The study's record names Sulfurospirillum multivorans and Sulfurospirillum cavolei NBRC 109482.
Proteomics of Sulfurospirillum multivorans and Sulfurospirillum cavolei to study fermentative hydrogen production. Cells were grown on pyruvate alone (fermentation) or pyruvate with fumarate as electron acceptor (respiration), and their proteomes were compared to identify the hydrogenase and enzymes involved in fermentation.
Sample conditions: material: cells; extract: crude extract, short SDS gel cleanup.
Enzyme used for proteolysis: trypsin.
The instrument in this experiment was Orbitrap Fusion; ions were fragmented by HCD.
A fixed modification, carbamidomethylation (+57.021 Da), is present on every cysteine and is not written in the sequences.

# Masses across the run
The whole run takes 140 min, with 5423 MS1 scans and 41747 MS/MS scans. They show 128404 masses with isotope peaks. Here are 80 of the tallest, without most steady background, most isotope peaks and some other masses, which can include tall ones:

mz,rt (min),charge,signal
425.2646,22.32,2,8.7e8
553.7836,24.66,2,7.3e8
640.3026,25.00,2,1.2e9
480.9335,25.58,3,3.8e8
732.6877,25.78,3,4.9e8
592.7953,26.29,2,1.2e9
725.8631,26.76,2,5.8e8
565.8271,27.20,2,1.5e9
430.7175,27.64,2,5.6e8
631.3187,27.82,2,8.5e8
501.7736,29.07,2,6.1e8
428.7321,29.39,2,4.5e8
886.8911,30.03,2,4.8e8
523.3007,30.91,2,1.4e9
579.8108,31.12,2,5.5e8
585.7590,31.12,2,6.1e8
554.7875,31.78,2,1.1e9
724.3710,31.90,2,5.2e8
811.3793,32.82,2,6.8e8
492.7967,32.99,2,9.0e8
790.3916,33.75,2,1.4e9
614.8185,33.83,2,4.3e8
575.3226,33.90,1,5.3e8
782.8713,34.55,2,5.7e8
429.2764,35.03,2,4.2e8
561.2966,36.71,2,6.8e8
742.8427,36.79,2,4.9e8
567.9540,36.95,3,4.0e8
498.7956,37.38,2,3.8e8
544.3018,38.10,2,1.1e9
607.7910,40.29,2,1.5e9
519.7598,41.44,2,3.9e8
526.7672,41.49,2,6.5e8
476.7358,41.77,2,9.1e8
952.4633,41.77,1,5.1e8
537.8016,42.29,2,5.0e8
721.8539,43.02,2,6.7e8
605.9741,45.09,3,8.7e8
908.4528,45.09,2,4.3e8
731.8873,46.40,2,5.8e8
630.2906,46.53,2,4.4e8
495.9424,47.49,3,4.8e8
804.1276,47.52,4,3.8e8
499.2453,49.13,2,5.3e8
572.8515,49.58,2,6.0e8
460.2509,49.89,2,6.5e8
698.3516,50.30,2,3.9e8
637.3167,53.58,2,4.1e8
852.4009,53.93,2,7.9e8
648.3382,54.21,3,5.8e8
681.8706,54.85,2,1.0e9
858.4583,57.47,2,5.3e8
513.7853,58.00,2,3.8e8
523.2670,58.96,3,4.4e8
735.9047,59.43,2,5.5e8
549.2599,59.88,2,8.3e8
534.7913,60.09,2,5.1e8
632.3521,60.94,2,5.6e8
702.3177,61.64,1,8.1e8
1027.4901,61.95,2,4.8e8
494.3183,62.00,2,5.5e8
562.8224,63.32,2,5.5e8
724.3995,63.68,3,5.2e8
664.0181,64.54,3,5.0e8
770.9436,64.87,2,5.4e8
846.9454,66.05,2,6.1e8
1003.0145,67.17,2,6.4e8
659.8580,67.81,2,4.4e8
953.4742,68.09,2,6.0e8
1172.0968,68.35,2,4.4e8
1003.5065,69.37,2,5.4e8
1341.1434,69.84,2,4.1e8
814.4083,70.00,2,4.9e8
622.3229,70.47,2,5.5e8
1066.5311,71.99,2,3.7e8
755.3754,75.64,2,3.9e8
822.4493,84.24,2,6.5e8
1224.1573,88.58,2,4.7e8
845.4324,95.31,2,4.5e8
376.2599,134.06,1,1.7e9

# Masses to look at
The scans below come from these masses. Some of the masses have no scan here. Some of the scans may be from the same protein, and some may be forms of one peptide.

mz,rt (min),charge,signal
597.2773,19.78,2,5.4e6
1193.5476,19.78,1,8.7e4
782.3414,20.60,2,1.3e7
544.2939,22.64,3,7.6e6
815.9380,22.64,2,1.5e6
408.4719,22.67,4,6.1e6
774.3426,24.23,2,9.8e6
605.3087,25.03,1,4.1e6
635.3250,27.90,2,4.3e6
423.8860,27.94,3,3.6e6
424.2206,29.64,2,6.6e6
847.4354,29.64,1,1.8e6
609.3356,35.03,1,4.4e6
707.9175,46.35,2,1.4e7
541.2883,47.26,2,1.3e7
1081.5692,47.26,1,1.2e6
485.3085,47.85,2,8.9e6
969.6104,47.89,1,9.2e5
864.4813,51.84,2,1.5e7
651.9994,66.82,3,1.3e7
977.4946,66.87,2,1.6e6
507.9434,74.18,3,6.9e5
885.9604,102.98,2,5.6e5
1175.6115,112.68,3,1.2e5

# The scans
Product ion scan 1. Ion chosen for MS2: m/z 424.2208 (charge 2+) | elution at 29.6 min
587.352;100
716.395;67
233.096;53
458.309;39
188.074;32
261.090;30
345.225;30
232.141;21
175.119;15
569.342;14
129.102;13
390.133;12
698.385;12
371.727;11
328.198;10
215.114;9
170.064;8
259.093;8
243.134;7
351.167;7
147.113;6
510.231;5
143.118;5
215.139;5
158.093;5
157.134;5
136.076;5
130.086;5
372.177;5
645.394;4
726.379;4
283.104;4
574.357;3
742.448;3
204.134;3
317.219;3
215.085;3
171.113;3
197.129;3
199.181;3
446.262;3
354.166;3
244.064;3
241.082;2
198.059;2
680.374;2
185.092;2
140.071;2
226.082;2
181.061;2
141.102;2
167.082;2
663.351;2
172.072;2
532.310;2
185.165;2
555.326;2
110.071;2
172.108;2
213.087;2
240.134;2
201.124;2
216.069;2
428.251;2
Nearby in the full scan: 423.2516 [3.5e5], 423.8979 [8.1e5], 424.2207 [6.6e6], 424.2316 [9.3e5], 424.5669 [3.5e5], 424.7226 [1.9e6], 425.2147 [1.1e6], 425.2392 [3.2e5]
Ion assignments: 143.118 internal-IG-CO; 158.093 y1-NH3; 171.113 internal-IG; 175.119 y1; 215.114 y2-NH3; 215.139 internal-EI-CO; 232.141 y2; 233.096 a2; 241.082 internal-EE-H2O; 243.134 internal-EI; 259.093 internal-EE; 261.090 b2; 328.198 y3-NH3; 345.225 y3; 354.166 internal-EEI-H2O; 372.177 internal-EEI; 390.133 b3; 458.309 y4; 569.342 y5-H2O; 587.352 y5; 698.385 y6-H2O; 716.395 y6
Candidate peptides:
1. MEEIIGR	very strong, 99%

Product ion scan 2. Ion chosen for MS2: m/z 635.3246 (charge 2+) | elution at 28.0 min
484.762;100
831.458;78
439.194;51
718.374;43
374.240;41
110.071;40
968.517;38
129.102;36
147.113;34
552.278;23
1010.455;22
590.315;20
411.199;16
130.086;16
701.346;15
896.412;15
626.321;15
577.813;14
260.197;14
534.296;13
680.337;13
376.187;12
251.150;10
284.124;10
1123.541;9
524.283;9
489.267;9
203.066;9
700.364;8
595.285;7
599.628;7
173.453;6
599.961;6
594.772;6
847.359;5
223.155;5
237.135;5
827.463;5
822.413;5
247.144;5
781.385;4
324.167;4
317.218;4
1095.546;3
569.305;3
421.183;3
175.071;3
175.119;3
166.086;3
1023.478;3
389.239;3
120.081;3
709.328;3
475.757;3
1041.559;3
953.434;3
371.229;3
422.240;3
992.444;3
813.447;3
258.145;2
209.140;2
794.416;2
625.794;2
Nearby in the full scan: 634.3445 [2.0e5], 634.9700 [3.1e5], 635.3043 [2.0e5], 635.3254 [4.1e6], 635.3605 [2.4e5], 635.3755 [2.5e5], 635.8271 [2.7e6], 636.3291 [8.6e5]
Ion assignments: 110.071 Imm-H; 129.102 y1-H2O; 130.086 y1-NH3; 147.113 y1; 175.071 a2; 203.066 b2; 209.140 internal-VH-CO; 223.155 internal-HL-CO; 237.135 internal-VH; 251.150 internal-HL; 260.197 y2; 284.124 b3-H2O; 317.218 y3; 324.167 internal-SVH; 374.240 y4; 411.199 a4; 421.183 b4-H2O; 439.194 b4; 475.757 y9-H2O++; 484.762 y9++; 489.267 y5; 524.283 a5; 534.296 y10++; 552.278 b5; 577.813 y11++; 590.315 y6; 626.321 precursor-H2O++; 680.337 b6; 700.364 y7-H2O; 701.346 y7-NH3; 718.374 y7; 781.385 b7; 813.447 y8-H2O; 831.458 y8; 896.412 b8; 953.434 b9; 968.517 y9; 992.444 b10-H2O; 1010.455 b10; 1095.546 a11; 1123.541 b11
Candidate peptides:
1. DSVHLQTDGGLK	very strong, 99%

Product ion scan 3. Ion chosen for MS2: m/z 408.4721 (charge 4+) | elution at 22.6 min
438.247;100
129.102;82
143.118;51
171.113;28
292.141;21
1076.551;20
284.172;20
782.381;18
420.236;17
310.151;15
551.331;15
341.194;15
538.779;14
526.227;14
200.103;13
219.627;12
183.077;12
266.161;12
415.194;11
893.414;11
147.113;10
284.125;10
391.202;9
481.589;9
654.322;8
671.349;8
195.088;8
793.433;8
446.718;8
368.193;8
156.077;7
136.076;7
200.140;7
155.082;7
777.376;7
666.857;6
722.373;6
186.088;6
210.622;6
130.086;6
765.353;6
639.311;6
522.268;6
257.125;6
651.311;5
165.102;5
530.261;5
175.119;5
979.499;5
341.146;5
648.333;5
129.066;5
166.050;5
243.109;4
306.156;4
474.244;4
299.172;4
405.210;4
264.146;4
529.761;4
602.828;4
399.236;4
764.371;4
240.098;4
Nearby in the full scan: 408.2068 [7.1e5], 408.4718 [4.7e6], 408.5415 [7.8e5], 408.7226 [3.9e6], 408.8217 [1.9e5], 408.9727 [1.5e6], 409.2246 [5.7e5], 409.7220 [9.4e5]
Ion assignments: 129.066 internal-GA; 129.102 y1-H2O; 130.086 y1-NH3; 143.118 a2; 147.113 y1; 155.082 internal-PG; 171.113 b2; 186.088 internal-QG; 195.088 internal-GH; 200.103 internal-AQ; 200.140 internal-AK; 219.627 y4++; 243.109 internal-GGQ; 257.125 internal-AQG; 266.161 y2-H2O; 284.125 internal-PGE; 284.172 y2; 292.141 internal-PGH; 299.172 b3; 341.146 internal-PGEG; 341.194 y3; 420.236 y4-H2O; 438.247 y4; 526.227 internal-PGEGGQ; 530.261 y11-NH3++; 538.779 y11++; 551.331 y5; 602.828 y12++; 666.857 y14++; 722.373 y15-NH3++; 793.433 y8; 979.499 y10; 1076.551 y11
Candidate peptides:
1. VAQGAKPGEGGQLPGHK	very strong, 99%

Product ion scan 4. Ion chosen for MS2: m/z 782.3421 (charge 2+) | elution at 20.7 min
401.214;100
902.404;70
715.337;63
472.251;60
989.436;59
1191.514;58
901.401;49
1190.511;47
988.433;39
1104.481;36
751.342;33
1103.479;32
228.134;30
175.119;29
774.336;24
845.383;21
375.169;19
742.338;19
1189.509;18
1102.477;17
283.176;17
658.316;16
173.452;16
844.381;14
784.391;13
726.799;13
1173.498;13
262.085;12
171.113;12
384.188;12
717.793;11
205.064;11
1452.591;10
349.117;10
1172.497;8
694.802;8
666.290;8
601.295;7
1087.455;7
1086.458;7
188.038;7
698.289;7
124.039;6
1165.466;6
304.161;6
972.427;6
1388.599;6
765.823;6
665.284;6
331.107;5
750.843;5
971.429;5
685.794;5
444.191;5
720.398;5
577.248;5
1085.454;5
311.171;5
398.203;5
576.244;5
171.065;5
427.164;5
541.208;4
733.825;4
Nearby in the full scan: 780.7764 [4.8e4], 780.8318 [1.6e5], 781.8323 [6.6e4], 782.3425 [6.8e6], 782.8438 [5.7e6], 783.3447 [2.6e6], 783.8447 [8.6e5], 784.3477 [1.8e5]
Ion assignments: 171.113 b2; 175.119 y1; 205.064 internal-GM(ox); 228.134 b3; 262.085 internal-GGM(ox); 304.161 y2; 311.171 b4-CH4SO; 331.107 internal-M(ox)SN-H2O; 349.117 internal-M(ox)SN; 375.169 b4; 384.188 y3-NH3; 398.203 b5-CH4SO; 401.214 y3; 444.191 b5-H2O; 472.251 y4; 576.244 b6; 601.295 y5; 658.316 y6; 715.337 y7; 844.381 y8; 901.401 y9; 988.433 y10; 1085.454 y11-NH3; 1102.477 y11; 1189.509 y12
Candidate peptides:
1. IGGM(ox)SNSGEGGEAPER	very strong, 99%

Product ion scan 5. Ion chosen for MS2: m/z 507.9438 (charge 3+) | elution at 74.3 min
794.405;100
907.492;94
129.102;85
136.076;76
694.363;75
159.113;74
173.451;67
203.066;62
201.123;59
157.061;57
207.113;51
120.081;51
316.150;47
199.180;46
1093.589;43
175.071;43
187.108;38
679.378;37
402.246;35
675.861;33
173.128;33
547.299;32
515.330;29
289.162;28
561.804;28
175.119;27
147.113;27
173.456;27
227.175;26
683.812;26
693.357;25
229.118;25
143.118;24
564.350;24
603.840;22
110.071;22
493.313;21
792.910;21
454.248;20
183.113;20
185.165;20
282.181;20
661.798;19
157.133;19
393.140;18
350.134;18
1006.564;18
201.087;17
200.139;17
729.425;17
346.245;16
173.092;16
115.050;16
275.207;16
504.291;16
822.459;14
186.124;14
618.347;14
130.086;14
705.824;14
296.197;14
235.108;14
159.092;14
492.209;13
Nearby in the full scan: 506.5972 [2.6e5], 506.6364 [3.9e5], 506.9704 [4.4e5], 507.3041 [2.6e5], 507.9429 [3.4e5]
Ion assignments: 120.081 Imm-F; 129.102 y1-H2O; 130.086 y1-NH3; 147.113 y1; 175.071 a2; 203.066 b2; 275.207 y2; 316.150 b3; 346.245 y3; 454.248 y8++; 493.313 y4; 547.299 y10++; 564.350 y5; 603.840 y11++; 679.378 y6; 794.405 y7; 907.492 y8; 1006.564 y9; 1093.589 y10
Candidate peptides:
1. SDLLSVIDDAFAKK	very strong, 99%

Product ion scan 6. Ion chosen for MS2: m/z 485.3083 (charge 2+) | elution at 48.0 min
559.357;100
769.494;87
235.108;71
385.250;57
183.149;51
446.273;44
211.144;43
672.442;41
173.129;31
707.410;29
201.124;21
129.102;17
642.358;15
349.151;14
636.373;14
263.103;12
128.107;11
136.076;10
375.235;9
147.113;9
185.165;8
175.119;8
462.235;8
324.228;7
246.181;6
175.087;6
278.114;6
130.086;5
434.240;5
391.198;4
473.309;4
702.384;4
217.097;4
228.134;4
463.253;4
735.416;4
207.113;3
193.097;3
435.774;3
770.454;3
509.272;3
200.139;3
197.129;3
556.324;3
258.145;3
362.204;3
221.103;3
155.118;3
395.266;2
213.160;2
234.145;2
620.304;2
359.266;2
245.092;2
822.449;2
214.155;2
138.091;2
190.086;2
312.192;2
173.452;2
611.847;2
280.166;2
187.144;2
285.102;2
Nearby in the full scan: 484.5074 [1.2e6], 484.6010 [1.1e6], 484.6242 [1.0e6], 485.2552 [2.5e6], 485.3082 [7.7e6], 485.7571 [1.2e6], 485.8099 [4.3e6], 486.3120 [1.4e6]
Ion assignments: 173.129 a2; 175.119 y1; 183.149 internal-PL-CO; 201.124 b2; 211.144 internal-PL; 280.166 b3-H2O; 312.192 internal-TPL; 324.228 internal-PLI; 375.235 y3; 385.250 y7++; 395.266 internal-PLIA; 435.774 y8++; 446.273 y4; 559.357 y5; 672.442 y6; 769.494 y7
Candidate peptides:
1. VTPLIASLR	very strong, 99%

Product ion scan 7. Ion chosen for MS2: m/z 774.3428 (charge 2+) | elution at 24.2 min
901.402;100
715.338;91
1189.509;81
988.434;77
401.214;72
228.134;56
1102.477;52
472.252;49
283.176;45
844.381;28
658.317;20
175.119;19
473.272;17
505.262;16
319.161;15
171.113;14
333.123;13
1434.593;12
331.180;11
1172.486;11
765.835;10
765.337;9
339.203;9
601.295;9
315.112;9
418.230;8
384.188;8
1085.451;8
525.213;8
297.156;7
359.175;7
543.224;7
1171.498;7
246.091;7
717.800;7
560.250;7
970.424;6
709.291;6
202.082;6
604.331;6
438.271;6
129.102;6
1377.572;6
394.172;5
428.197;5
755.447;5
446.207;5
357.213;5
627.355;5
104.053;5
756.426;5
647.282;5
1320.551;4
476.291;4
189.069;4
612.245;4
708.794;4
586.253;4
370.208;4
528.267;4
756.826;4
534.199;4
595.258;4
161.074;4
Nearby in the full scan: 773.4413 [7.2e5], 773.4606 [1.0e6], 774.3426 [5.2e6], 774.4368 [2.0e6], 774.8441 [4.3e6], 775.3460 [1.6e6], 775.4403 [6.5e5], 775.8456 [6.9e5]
Relative to scan 4, this peptide measures about 16.00 Da lighter. The peaks in common include scan 4's y5, y6, y7, y8, y9, y10, y11 and y12. Shifted by that mass: that scan's b4 to 359.175, b6 to 560.250.
Ion assignments: 104.053 Imm-M; 161.074 internal-GM-CO; 171.113 b2; 175.119 y1; 189.069 internal-GM; 202.082 internal-SN; 228.134 b3; 246.091 internal-GGM; 315.112 internal-MSN-H2O; 331.180 a4; 333.123 internal-MSN; 359.175 b4; 384.188 y3-NH3; 401.214 y3; 428.197 b5-H2O; 446.207 b5; 472.252 y4; 543.224 b6-NH3; 560.250 b6; 586.253 y12-H2O++; 595.258 y12++; 601.295 y5; 647.282 b7; 658.317 y6; 708.794 y15-H2O++; 709.291 y15-NH3++; 715.338 y7; 717.800 y15++; 765.337 precursor-H2O++; 765.835 precursor-NH3++; 844.381 y8; 901.402 y9; 970.424 y10-H2O; 988.434 y10; 1085.451 y11-NH3; 1102.477 y11; 1171.498 y12-H2O; 1172.486 y12-NH3; 1189.509 y12; 1320.551 y13; 1377.572 y14; 1434.593 y15
Candidate peptides:
1. IGGMSNSGEGGEAPER	very strong, 99%

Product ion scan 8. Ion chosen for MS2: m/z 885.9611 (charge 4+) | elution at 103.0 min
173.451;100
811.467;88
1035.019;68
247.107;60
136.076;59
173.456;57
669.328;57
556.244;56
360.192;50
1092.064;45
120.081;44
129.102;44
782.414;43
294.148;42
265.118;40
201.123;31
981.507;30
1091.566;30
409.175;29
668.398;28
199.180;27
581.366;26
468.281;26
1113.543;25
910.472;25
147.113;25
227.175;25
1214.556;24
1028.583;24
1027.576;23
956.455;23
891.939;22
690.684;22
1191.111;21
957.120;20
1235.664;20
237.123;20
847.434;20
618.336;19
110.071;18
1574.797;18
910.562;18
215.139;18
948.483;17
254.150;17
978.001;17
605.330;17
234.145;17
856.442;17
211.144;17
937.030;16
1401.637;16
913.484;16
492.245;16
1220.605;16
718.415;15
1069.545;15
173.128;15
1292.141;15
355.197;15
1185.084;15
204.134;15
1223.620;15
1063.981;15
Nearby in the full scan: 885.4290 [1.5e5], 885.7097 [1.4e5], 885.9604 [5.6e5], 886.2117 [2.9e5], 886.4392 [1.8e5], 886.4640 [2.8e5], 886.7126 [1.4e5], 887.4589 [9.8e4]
Ion assignments: 110.071 Imm-H; 120.081 Imm-F; 129.102 y1-H2O; 136.076 Imm-Y; 147.113 y1; 237.123 a2; 247.107 b2-H2O; 254.150 internal-PGV; 265.118 b2; 294.148 y2; 355.197 internal-PGVT; 360.192 b3-H2O; 409.175 y3; 468.281 internal-PGVTL; 492.245 y4-CH4SO; 556.244 y4; 581.366 internal-PGVTLI; 605.330 y5-CH4SO; 669.328 y5; 718.415 y6-CH4SO; 782.414 y6; 910.472 y7; 981.507 y8; 1027.576 b10-H2O; 1028.583 b10-H2O isotope; 1223.620 b22++
Candidate peptides:
1. YTIPGVTLISPPPHHDIYSIEDLAQLIFDM(ox)K picked at isotope +1	strong, 90%

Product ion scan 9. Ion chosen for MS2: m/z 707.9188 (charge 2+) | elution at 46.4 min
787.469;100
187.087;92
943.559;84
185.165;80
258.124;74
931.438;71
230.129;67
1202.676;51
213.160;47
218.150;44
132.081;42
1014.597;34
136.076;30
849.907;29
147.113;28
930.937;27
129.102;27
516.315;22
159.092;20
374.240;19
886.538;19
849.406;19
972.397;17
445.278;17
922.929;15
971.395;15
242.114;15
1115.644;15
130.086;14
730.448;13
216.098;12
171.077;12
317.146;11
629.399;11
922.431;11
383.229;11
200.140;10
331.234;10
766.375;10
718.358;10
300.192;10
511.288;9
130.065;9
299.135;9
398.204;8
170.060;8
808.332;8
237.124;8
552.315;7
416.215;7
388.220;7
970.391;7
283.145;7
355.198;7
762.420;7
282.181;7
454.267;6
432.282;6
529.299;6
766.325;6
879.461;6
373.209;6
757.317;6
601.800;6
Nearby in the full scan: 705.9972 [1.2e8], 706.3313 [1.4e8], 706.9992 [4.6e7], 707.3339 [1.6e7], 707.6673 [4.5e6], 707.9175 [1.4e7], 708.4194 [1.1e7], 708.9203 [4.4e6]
Ion assignments: 129.102 y1-H2O; 130.086 y1-NH3; 147.113 y1; 185.165 a2; 200.140 y2-H2O; 213.160 b2; 218.150 y2; 282.181 b3-H2O; 300.192 b3; 317.146 internal-STAG; 374.240 y4; 383.229 b4-H2O; 445.278 y5; 454.267 b5-H2O; 511.288 b6-H2O; 516.315 y6; 529.299 b6; 629.399 y7; 730.448 y8; 787.469 y9; 886.538 y10; 943.559 y11; 1014.597 y12; 1115.644 y13; 1202.676 y14
Candidate peptides:
1. LVSTAGVGTIAAGVAK	very strong, 99%

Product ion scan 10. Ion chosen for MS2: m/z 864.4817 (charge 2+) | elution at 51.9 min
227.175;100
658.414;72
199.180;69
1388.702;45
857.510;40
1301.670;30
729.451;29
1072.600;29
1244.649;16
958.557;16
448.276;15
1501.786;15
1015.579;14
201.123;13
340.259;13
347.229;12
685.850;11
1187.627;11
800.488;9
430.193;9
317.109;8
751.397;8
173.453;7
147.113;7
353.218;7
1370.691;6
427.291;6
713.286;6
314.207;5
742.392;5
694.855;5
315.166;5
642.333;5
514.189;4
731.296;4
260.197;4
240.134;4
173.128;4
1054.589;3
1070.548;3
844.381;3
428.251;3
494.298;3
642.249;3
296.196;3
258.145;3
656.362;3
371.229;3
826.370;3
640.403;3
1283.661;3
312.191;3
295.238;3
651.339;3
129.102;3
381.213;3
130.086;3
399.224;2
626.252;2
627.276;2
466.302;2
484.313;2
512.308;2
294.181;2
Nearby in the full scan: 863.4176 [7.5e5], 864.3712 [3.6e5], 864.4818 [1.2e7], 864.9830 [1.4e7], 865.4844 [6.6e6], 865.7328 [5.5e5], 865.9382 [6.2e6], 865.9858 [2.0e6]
Ion assignments: 129.102 y1-H2O; 130.086 y1-NH3; 147.113 y1; 173.128 internal-IS-CO; 199.180 a2; 201.123 internal-IS; 227.175 b2; 240.134 internal-AAP; 258.145 internal-ISG; 260.197 y2; 294.181 internal-PLT-H2O; 296.196 internal-IIS-H2O; 312.191 internal-PLT; 314.207 internal-IIS; 315.166 internal-ISGG; 317.109 internal-SGGD; 340.259 b3; 347.229 y3; 353.218 internal-AAPL; 371.229 internal-IISG; 399.224 internal-PLTS; 427.291 b4; 448.276 y4; 466.302 b5-H2O; 484.313 b5; 512.308 internal-PLTSI; 640.403 y6-H2O; 642.333 y15-H2O++; 651.339 y15++; 656.362 b7; 658.414 y6; 685.850 y16-H2O++; 694.855 y16++; 729.451 y7; 742.392 y17-H2O++; 751.397 y17++; 800.488 y8; 857.510 y9; 958.557 y10; 1015.579 y11; 1054.589 y12-H2O; 1070.548 b13; 1072.600 y12; 1187.627 y13; 1244.649 y14; 1283.661 y15-H2O; 1301.670 y15; 1370.691 y16-H2O; 1388.702 y16; 1501.786 y17
Candidate peptides:
1. IIISGGDGGTGAAPLTSIK	very strong, 99%

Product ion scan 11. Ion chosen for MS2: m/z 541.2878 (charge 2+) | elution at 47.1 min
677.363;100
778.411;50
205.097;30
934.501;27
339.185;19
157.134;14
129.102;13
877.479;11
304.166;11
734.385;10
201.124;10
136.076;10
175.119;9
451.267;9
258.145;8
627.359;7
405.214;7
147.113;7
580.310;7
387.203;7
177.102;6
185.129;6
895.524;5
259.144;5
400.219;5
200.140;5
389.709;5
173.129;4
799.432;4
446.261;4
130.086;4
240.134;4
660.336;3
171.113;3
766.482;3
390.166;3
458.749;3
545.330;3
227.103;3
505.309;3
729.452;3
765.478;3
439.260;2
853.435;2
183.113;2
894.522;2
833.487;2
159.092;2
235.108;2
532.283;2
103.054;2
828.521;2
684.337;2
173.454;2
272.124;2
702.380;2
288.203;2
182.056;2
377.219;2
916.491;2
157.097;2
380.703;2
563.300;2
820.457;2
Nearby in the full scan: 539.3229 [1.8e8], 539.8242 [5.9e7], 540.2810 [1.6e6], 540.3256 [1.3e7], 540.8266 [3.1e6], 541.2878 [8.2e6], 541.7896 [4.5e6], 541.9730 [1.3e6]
Ion assignments: 129.102 internal-GV-CO; 136.076 Imm-Y; 157.097 internal-GV; 173.129 internal-VT-CO; 175.119 y1; 177.102 a2; 183.113 internal-VT-H2O; 201.124 internal-VT; 205.097 b2; 227.103 internal-PE; 240.134 internal-GVT-H2O; 258.145 internal-GVT; 288.203 y2; 304.166 b3; 339.185 y5++; 377.219 a4; 380.703 y6-H2O++; 387.203 b4-H2O; 389.709 y6++; 390.166 internal-PEY; 405.214 b4; 451.267 y3; 458.749 y8-H2O++; 532.283 precursor-H2O++; 580.310 y4; 660.336 y5-NH3; 677.363 y5; 778.411 y6; 877.479 y7; 916.491 y8-H2O; 934.501 y8
Candidate peptides:
1. FGVTPEYLR	very strong, 99%

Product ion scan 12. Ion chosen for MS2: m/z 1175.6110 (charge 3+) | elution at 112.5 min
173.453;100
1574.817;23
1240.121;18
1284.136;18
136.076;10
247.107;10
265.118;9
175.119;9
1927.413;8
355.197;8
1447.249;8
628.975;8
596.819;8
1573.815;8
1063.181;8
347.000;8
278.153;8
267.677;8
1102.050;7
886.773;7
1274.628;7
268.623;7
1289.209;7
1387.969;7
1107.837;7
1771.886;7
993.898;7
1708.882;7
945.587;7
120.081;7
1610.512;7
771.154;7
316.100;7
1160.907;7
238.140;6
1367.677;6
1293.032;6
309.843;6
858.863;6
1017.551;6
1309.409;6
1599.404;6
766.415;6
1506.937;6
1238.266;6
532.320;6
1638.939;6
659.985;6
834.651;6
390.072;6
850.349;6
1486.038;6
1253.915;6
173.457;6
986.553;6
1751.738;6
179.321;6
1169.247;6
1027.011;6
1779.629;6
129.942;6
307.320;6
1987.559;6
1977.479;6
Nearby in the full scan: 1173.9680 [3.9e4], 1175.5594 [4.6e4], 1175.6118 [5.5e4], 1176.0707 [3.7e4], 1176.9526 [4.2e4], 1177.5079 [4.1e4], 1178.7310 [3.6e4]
Ion assignments: 120.081 Imm-F; 136.076 Imm-Y; 247.107 b2-H2O; 265.118 b2; 278.153 y2; 766.415 y6; 1240.121 y21++; 1274.628 y22-H2O++; 1447.249 y25++; 1573.815 y28++
Candidate peptides:
1. YTIPGVTLISPPPHHDIYSIEDLAQLIFDMK picked at isotope +1	weak, 60%

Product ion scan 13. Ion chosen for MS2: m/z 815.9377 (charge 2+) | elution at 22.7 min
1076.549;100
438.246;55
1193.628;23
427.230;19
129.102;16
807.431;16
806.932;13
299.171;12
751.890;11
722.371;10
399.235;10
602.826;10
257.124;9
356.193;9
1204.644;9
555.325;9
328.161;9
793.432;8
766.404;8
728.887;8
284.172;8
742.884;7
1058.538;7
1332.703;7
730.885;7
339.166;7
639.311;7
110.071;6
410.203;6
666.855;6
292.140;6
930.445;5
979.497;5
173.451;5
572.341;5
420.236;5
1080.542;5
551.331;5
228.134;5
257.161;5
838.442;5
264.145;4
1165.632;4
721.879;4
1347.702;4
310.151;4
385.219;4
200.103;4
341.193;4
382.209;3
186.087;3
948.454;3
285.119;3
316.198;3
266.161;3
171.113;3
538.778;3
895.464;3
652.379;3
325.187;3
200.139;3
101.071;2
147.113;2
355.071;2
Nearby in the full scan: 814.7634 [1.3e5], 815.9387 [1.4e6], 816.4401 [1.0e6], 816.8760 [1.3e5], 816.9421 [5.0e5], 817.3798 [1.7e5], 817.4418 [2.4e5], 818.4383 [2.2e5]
Same neutral mass as scan 3, at another charge and at about the same time. The peaks in common include scan 3's y4, y5, y8, y10, y11, y11++, y12++ and y14++.
Ion assignments: 101.071 Imm-Q; 110.071 Imm-H; 129.102 y1-H2O; 147.113 y1; 171.113 b2; 186.087 internal-QG; 200.103 internal-AQ; 200.139 internal-AK; 257.124 internal-AQG; 257.161 internal-GAK; 266.161 y2-H2O; 284.172 y2; 292.140 internal-PGH; 299.171 b3; 328.161 internal-AQGA; 339.166 b4-NH3; 341.193 y3; 356.193 b4; 385.219 internal-QGAK; 399.235 a5; 410.203 b5-NH3; 420.236 y4-H2O; 427.230 b5; 438.246 y4; 538.778 y11++; 551.331 y5; 555.325 b6; 602.826 y12++; 652.379 b7; 666.855 y14++; 721.879 y15-H2O++; 722.371 y15-NH3++; 730.885 y15++; 742.884 b16++; 766.404 y16++; 793.432 y8; 806.932 precursor-H2O++; 807.431 precursor-NH3++; 838.442 b9; 895.464 b10; 979.497 y10; 1058.538 y11-H2O; 1076.549 y11; 1080.542 b12; 1165.632 a13; 1193.628 b13; 1204.644 y12; 1332.703 y14; 1347.702 b15
Candidate peptides:
1. VAQGAKPGEGGQLPGHK	very strong, 99%

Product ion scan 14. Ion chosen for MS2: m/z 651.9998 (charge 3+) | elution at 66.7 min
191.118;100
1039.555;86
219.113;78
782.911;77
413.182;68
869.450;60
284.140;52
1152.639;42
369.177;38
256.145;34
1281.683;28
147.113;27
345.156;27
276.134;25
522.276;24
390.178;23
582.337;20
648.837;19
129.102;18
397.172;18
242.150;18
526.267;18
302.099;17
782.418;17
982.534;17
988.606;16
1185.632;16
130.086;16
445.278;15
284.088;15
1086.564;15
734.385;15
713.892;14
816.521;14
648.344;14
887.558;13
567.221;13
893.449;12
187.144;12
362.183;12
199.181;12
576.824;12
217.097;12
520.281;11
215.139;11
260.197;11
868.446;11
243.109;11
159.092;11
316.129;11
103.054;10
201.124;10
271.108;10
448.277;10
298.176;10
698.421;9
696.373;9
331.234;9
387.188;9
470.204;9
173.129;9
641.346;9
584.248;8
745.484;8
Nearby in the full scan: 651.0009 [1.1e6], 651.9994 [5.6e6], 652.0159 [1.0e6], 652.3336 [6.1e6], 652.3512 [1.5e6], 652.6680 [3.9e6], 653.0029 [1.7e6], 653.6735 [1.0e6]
Ion assignments: 129.102 y1-H2O; 130.086 y1-NH3; 147.113 y1; 159.092 Imm-W; 173.129 internal-LS-CO; 191.118 a2; 201.124 internal-LS; 219.113 b2; 243.109 internal-AGN; 256.145 internal-PW-CO; 260.197 y2; 276.134 b3; 284.140 internal-PW; 316.129 internal-WE; 331.234 y3; 362.183 a4; 387.188 internal-GLSE; 390.178 b4; 413.182 internal-PWE; 445.278 y4; 470.204 b5-NH3; 520.281 y10++; 526.267 internal-PWEI; 576.824 y11++; 582.337 y5; 641.346 y12++; 696.373 internal-PWEIGL; 734.385 y13++; 782.418 y7; 782.911 y14++; 868.446 y16++; 869.450 y8; 982.534 y9; 1039.555 y10; 1152.639 y11; 1281.683 y12
Candidate peptides:
1. FAGNPWEIGLSEAHNALK	very strong, 99%
Likely interfering peptide: EGDIIIQVEQMHITSLK [z=3] - 302.099 b3; 448.277 y4; 698.421 y6; 1086.564 y9; 1185.632 y10

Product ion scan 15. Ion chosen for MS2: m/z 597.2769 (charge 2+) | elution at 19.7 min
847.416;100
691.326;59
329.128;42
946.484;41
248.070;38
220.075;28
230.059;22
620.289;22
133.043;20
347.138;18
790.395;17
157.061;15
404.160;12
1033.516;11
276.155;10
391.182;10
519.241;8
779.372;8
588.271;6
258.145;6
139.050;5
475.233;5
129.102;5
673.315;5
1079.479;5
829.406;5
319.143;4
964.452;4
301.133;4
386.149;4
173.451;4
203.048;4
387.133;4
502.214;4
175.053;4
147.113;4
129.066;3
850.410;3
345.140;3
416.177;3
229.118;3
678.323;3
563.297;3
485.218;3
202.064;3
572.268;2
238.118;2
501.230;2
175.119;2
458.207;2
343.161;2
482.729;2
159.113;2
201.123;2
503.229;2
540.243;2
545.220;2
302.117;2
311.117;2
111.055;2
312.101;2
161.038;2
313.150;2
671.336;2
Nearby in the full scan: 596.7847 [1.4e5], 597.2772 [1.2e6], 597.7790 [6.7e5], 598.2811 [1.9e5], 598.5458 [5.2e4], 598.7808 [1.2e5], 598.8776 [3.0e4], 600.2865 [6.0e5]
Ion assignments: 129.102 y1-H2O; 133.043 a1; 147.113 y1; 220.075 a2; 230.059 b2-H2O; 248.070 b2; 258.145 y2-H2O; 276.155 y2; 319.143 a3; 329.128 b3-H2O; 345.140 internal-TQD; 347.138 b3; 386.149 b4-H2O; 391.182 y3; 404.160 b4; 416.177 internal-ATQD; 475.233 a5; 485.218 b5-H2O; 501.230 y4-H2O; 502.214 y4-NH3; 503.229 b5; 519.241 y4; 588.271 precursor-H2O++; 620.289 y5; 673.315 y6-H2O; 691.326 y6; 790.395 y7; 829.406 y8-H2O; 847.416 y8; 946.484 y9; 1033.516 y10
Candidate peptides:
1. CSVGVATQDEK	very strong, 99%

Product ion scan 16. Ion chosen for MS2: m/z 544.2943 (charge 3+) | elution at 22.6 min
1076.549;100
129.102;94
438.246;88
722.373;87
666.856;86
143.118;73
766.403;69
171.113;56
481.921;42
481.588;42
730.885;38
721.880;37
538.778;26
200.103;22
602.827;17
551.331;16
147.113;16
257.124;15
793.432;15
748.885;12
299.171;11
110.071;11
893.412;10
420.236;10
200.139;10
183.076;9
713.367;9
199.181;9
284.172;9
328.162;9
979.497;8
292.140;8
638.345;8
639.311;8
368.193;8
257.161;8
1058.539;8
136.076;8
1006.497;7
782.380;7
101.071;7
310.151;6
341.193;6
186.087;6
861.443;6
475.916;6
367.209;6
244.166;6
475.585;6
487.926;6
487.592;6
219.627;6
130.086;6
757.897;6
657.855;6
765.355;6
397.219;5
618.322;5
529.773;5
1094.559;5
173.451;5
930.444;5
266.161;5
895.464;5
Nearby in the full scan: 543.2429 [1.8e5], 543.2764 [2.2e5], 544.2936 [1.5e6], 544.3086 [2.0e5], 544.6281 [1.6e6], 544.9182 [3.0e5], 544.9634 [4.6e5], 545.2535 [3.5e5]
The same neutral mass as scan 13, in a different charge state and at about the same time. The peaks in common include that scan's y8, y10, y11, y11++, y12++, y14++, y15++ and y16++.
Ion assignments: 101.071 Imm-Q; 110.071 Imm-H; 129.102 y1-H2O; 130.086 y1-NH3; 143.118 a2; 147.113 y1; 171.113 b2; 186.087 internal-QG; 200.103 internal-AQ; 200.139 internal-AK; 219.627 y4++; 257.124 internal-AQG; 257.161 internal-GAK; 266.161 y2-H2O; 284.172 y2; 292.140 internal-PGH; 299.171 b3; 328.162 internal-AQGA; 341.193 y3; 397.219 y8++; 420.236 y4-H2O; 438.246 y4; 487.592 y15+++; 487.926 y15+++ isotope; 529.773 y11-H2O++; 538.778 y11++; 551.331 y5; 602.827 y12++; 638.345 y13++; 657.855 y14-H2O++; 666.856 y14++; 721.880 y15-H2O++; 722.373 y15-NH3++; 730.885 y15++; 757.897 y16-NH3++; 766.403 y16++; 793.432 y8; 895.464 b10; 979.497 y10; 1058.539 y11-H2O; 1076.549 y11
Candidate peptides:
1. VAQGAKPGEGGQLPGHK	very strong, 99%

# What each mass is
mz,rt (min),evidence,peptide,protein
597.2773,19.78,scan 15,CSVGVATQDEK,gltB
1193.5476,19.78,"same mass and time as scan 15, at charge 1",CSVGVATQDEK,gltB
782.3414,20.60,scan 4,IGGM(ox)SNSGEGGEAPER,gltB
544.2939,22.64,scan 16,VAQGAKPGEGGQLPGHK,gltB
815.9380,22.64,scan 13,VAQGAKPGEGGQLPGHK,gltB
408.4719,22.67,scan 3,VAQGAKPGEGGQLPGHK,gltB
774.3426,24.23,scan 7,IGGMSNSGEGGEAPER,gltB
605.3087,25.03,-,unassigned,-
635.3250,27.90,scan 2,DSVHLQTDGGLK,gltB
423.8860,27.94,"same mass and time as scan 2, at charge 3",DSVHLQTDGGLK,gltB
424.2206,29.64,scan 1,MEEIIGR,gltB
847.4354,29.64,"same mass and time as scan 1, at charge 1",MEEIIGR,gltB
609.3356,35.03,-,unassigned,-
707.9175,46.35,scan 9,LVSTAGVGTIAAGVAK,gltB
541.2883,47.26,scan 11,FGVTPEYLR,gltB
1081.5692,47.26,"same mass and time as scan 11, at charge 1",FGVTPEYLR,gltB
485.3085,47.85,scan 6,VTPLIASLR,gltB
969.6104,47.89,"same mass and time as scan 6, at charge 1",VTPLIASLR,gltB
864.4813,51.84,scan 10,IIISGGDGGTGAAPLTSIK,gltB
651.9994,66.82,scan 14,FAGNPWEIGLSEAHNALK,gltB
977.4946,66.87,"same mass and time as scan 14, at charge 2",FAGNPWEIGLSEAHNALK,gltB
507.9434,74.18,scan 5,SDLLSVIDDAFAKK,gltB
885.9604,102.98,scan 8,YTIPGVTLISPPPHHDIYSIEDLAQLIFDM(ox)K picked at isotope +1,gltB
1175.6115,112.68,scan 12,YTIPGVTLISPPPHHDIYSIEDLAQLIFDMK picked at isotope +1 (uncertain),"gltB, if the peptide is right"

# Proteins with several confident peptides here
- Scans 1, 2, 3, 4, 5, 6, 7, 8, 9, 10, 11, 13, 14, 15 and 16: 12 peptides of Glutamate synthase [NADPH] large chain (gltB, A0AA86DZ09). These scans cover residues 888-903, 920-928, 937-993, 1005-1020, 1026-1062, 1068-1079, 1118-1128 and 1163-1183 of its 1474 residues. Scan 12 may belong here too.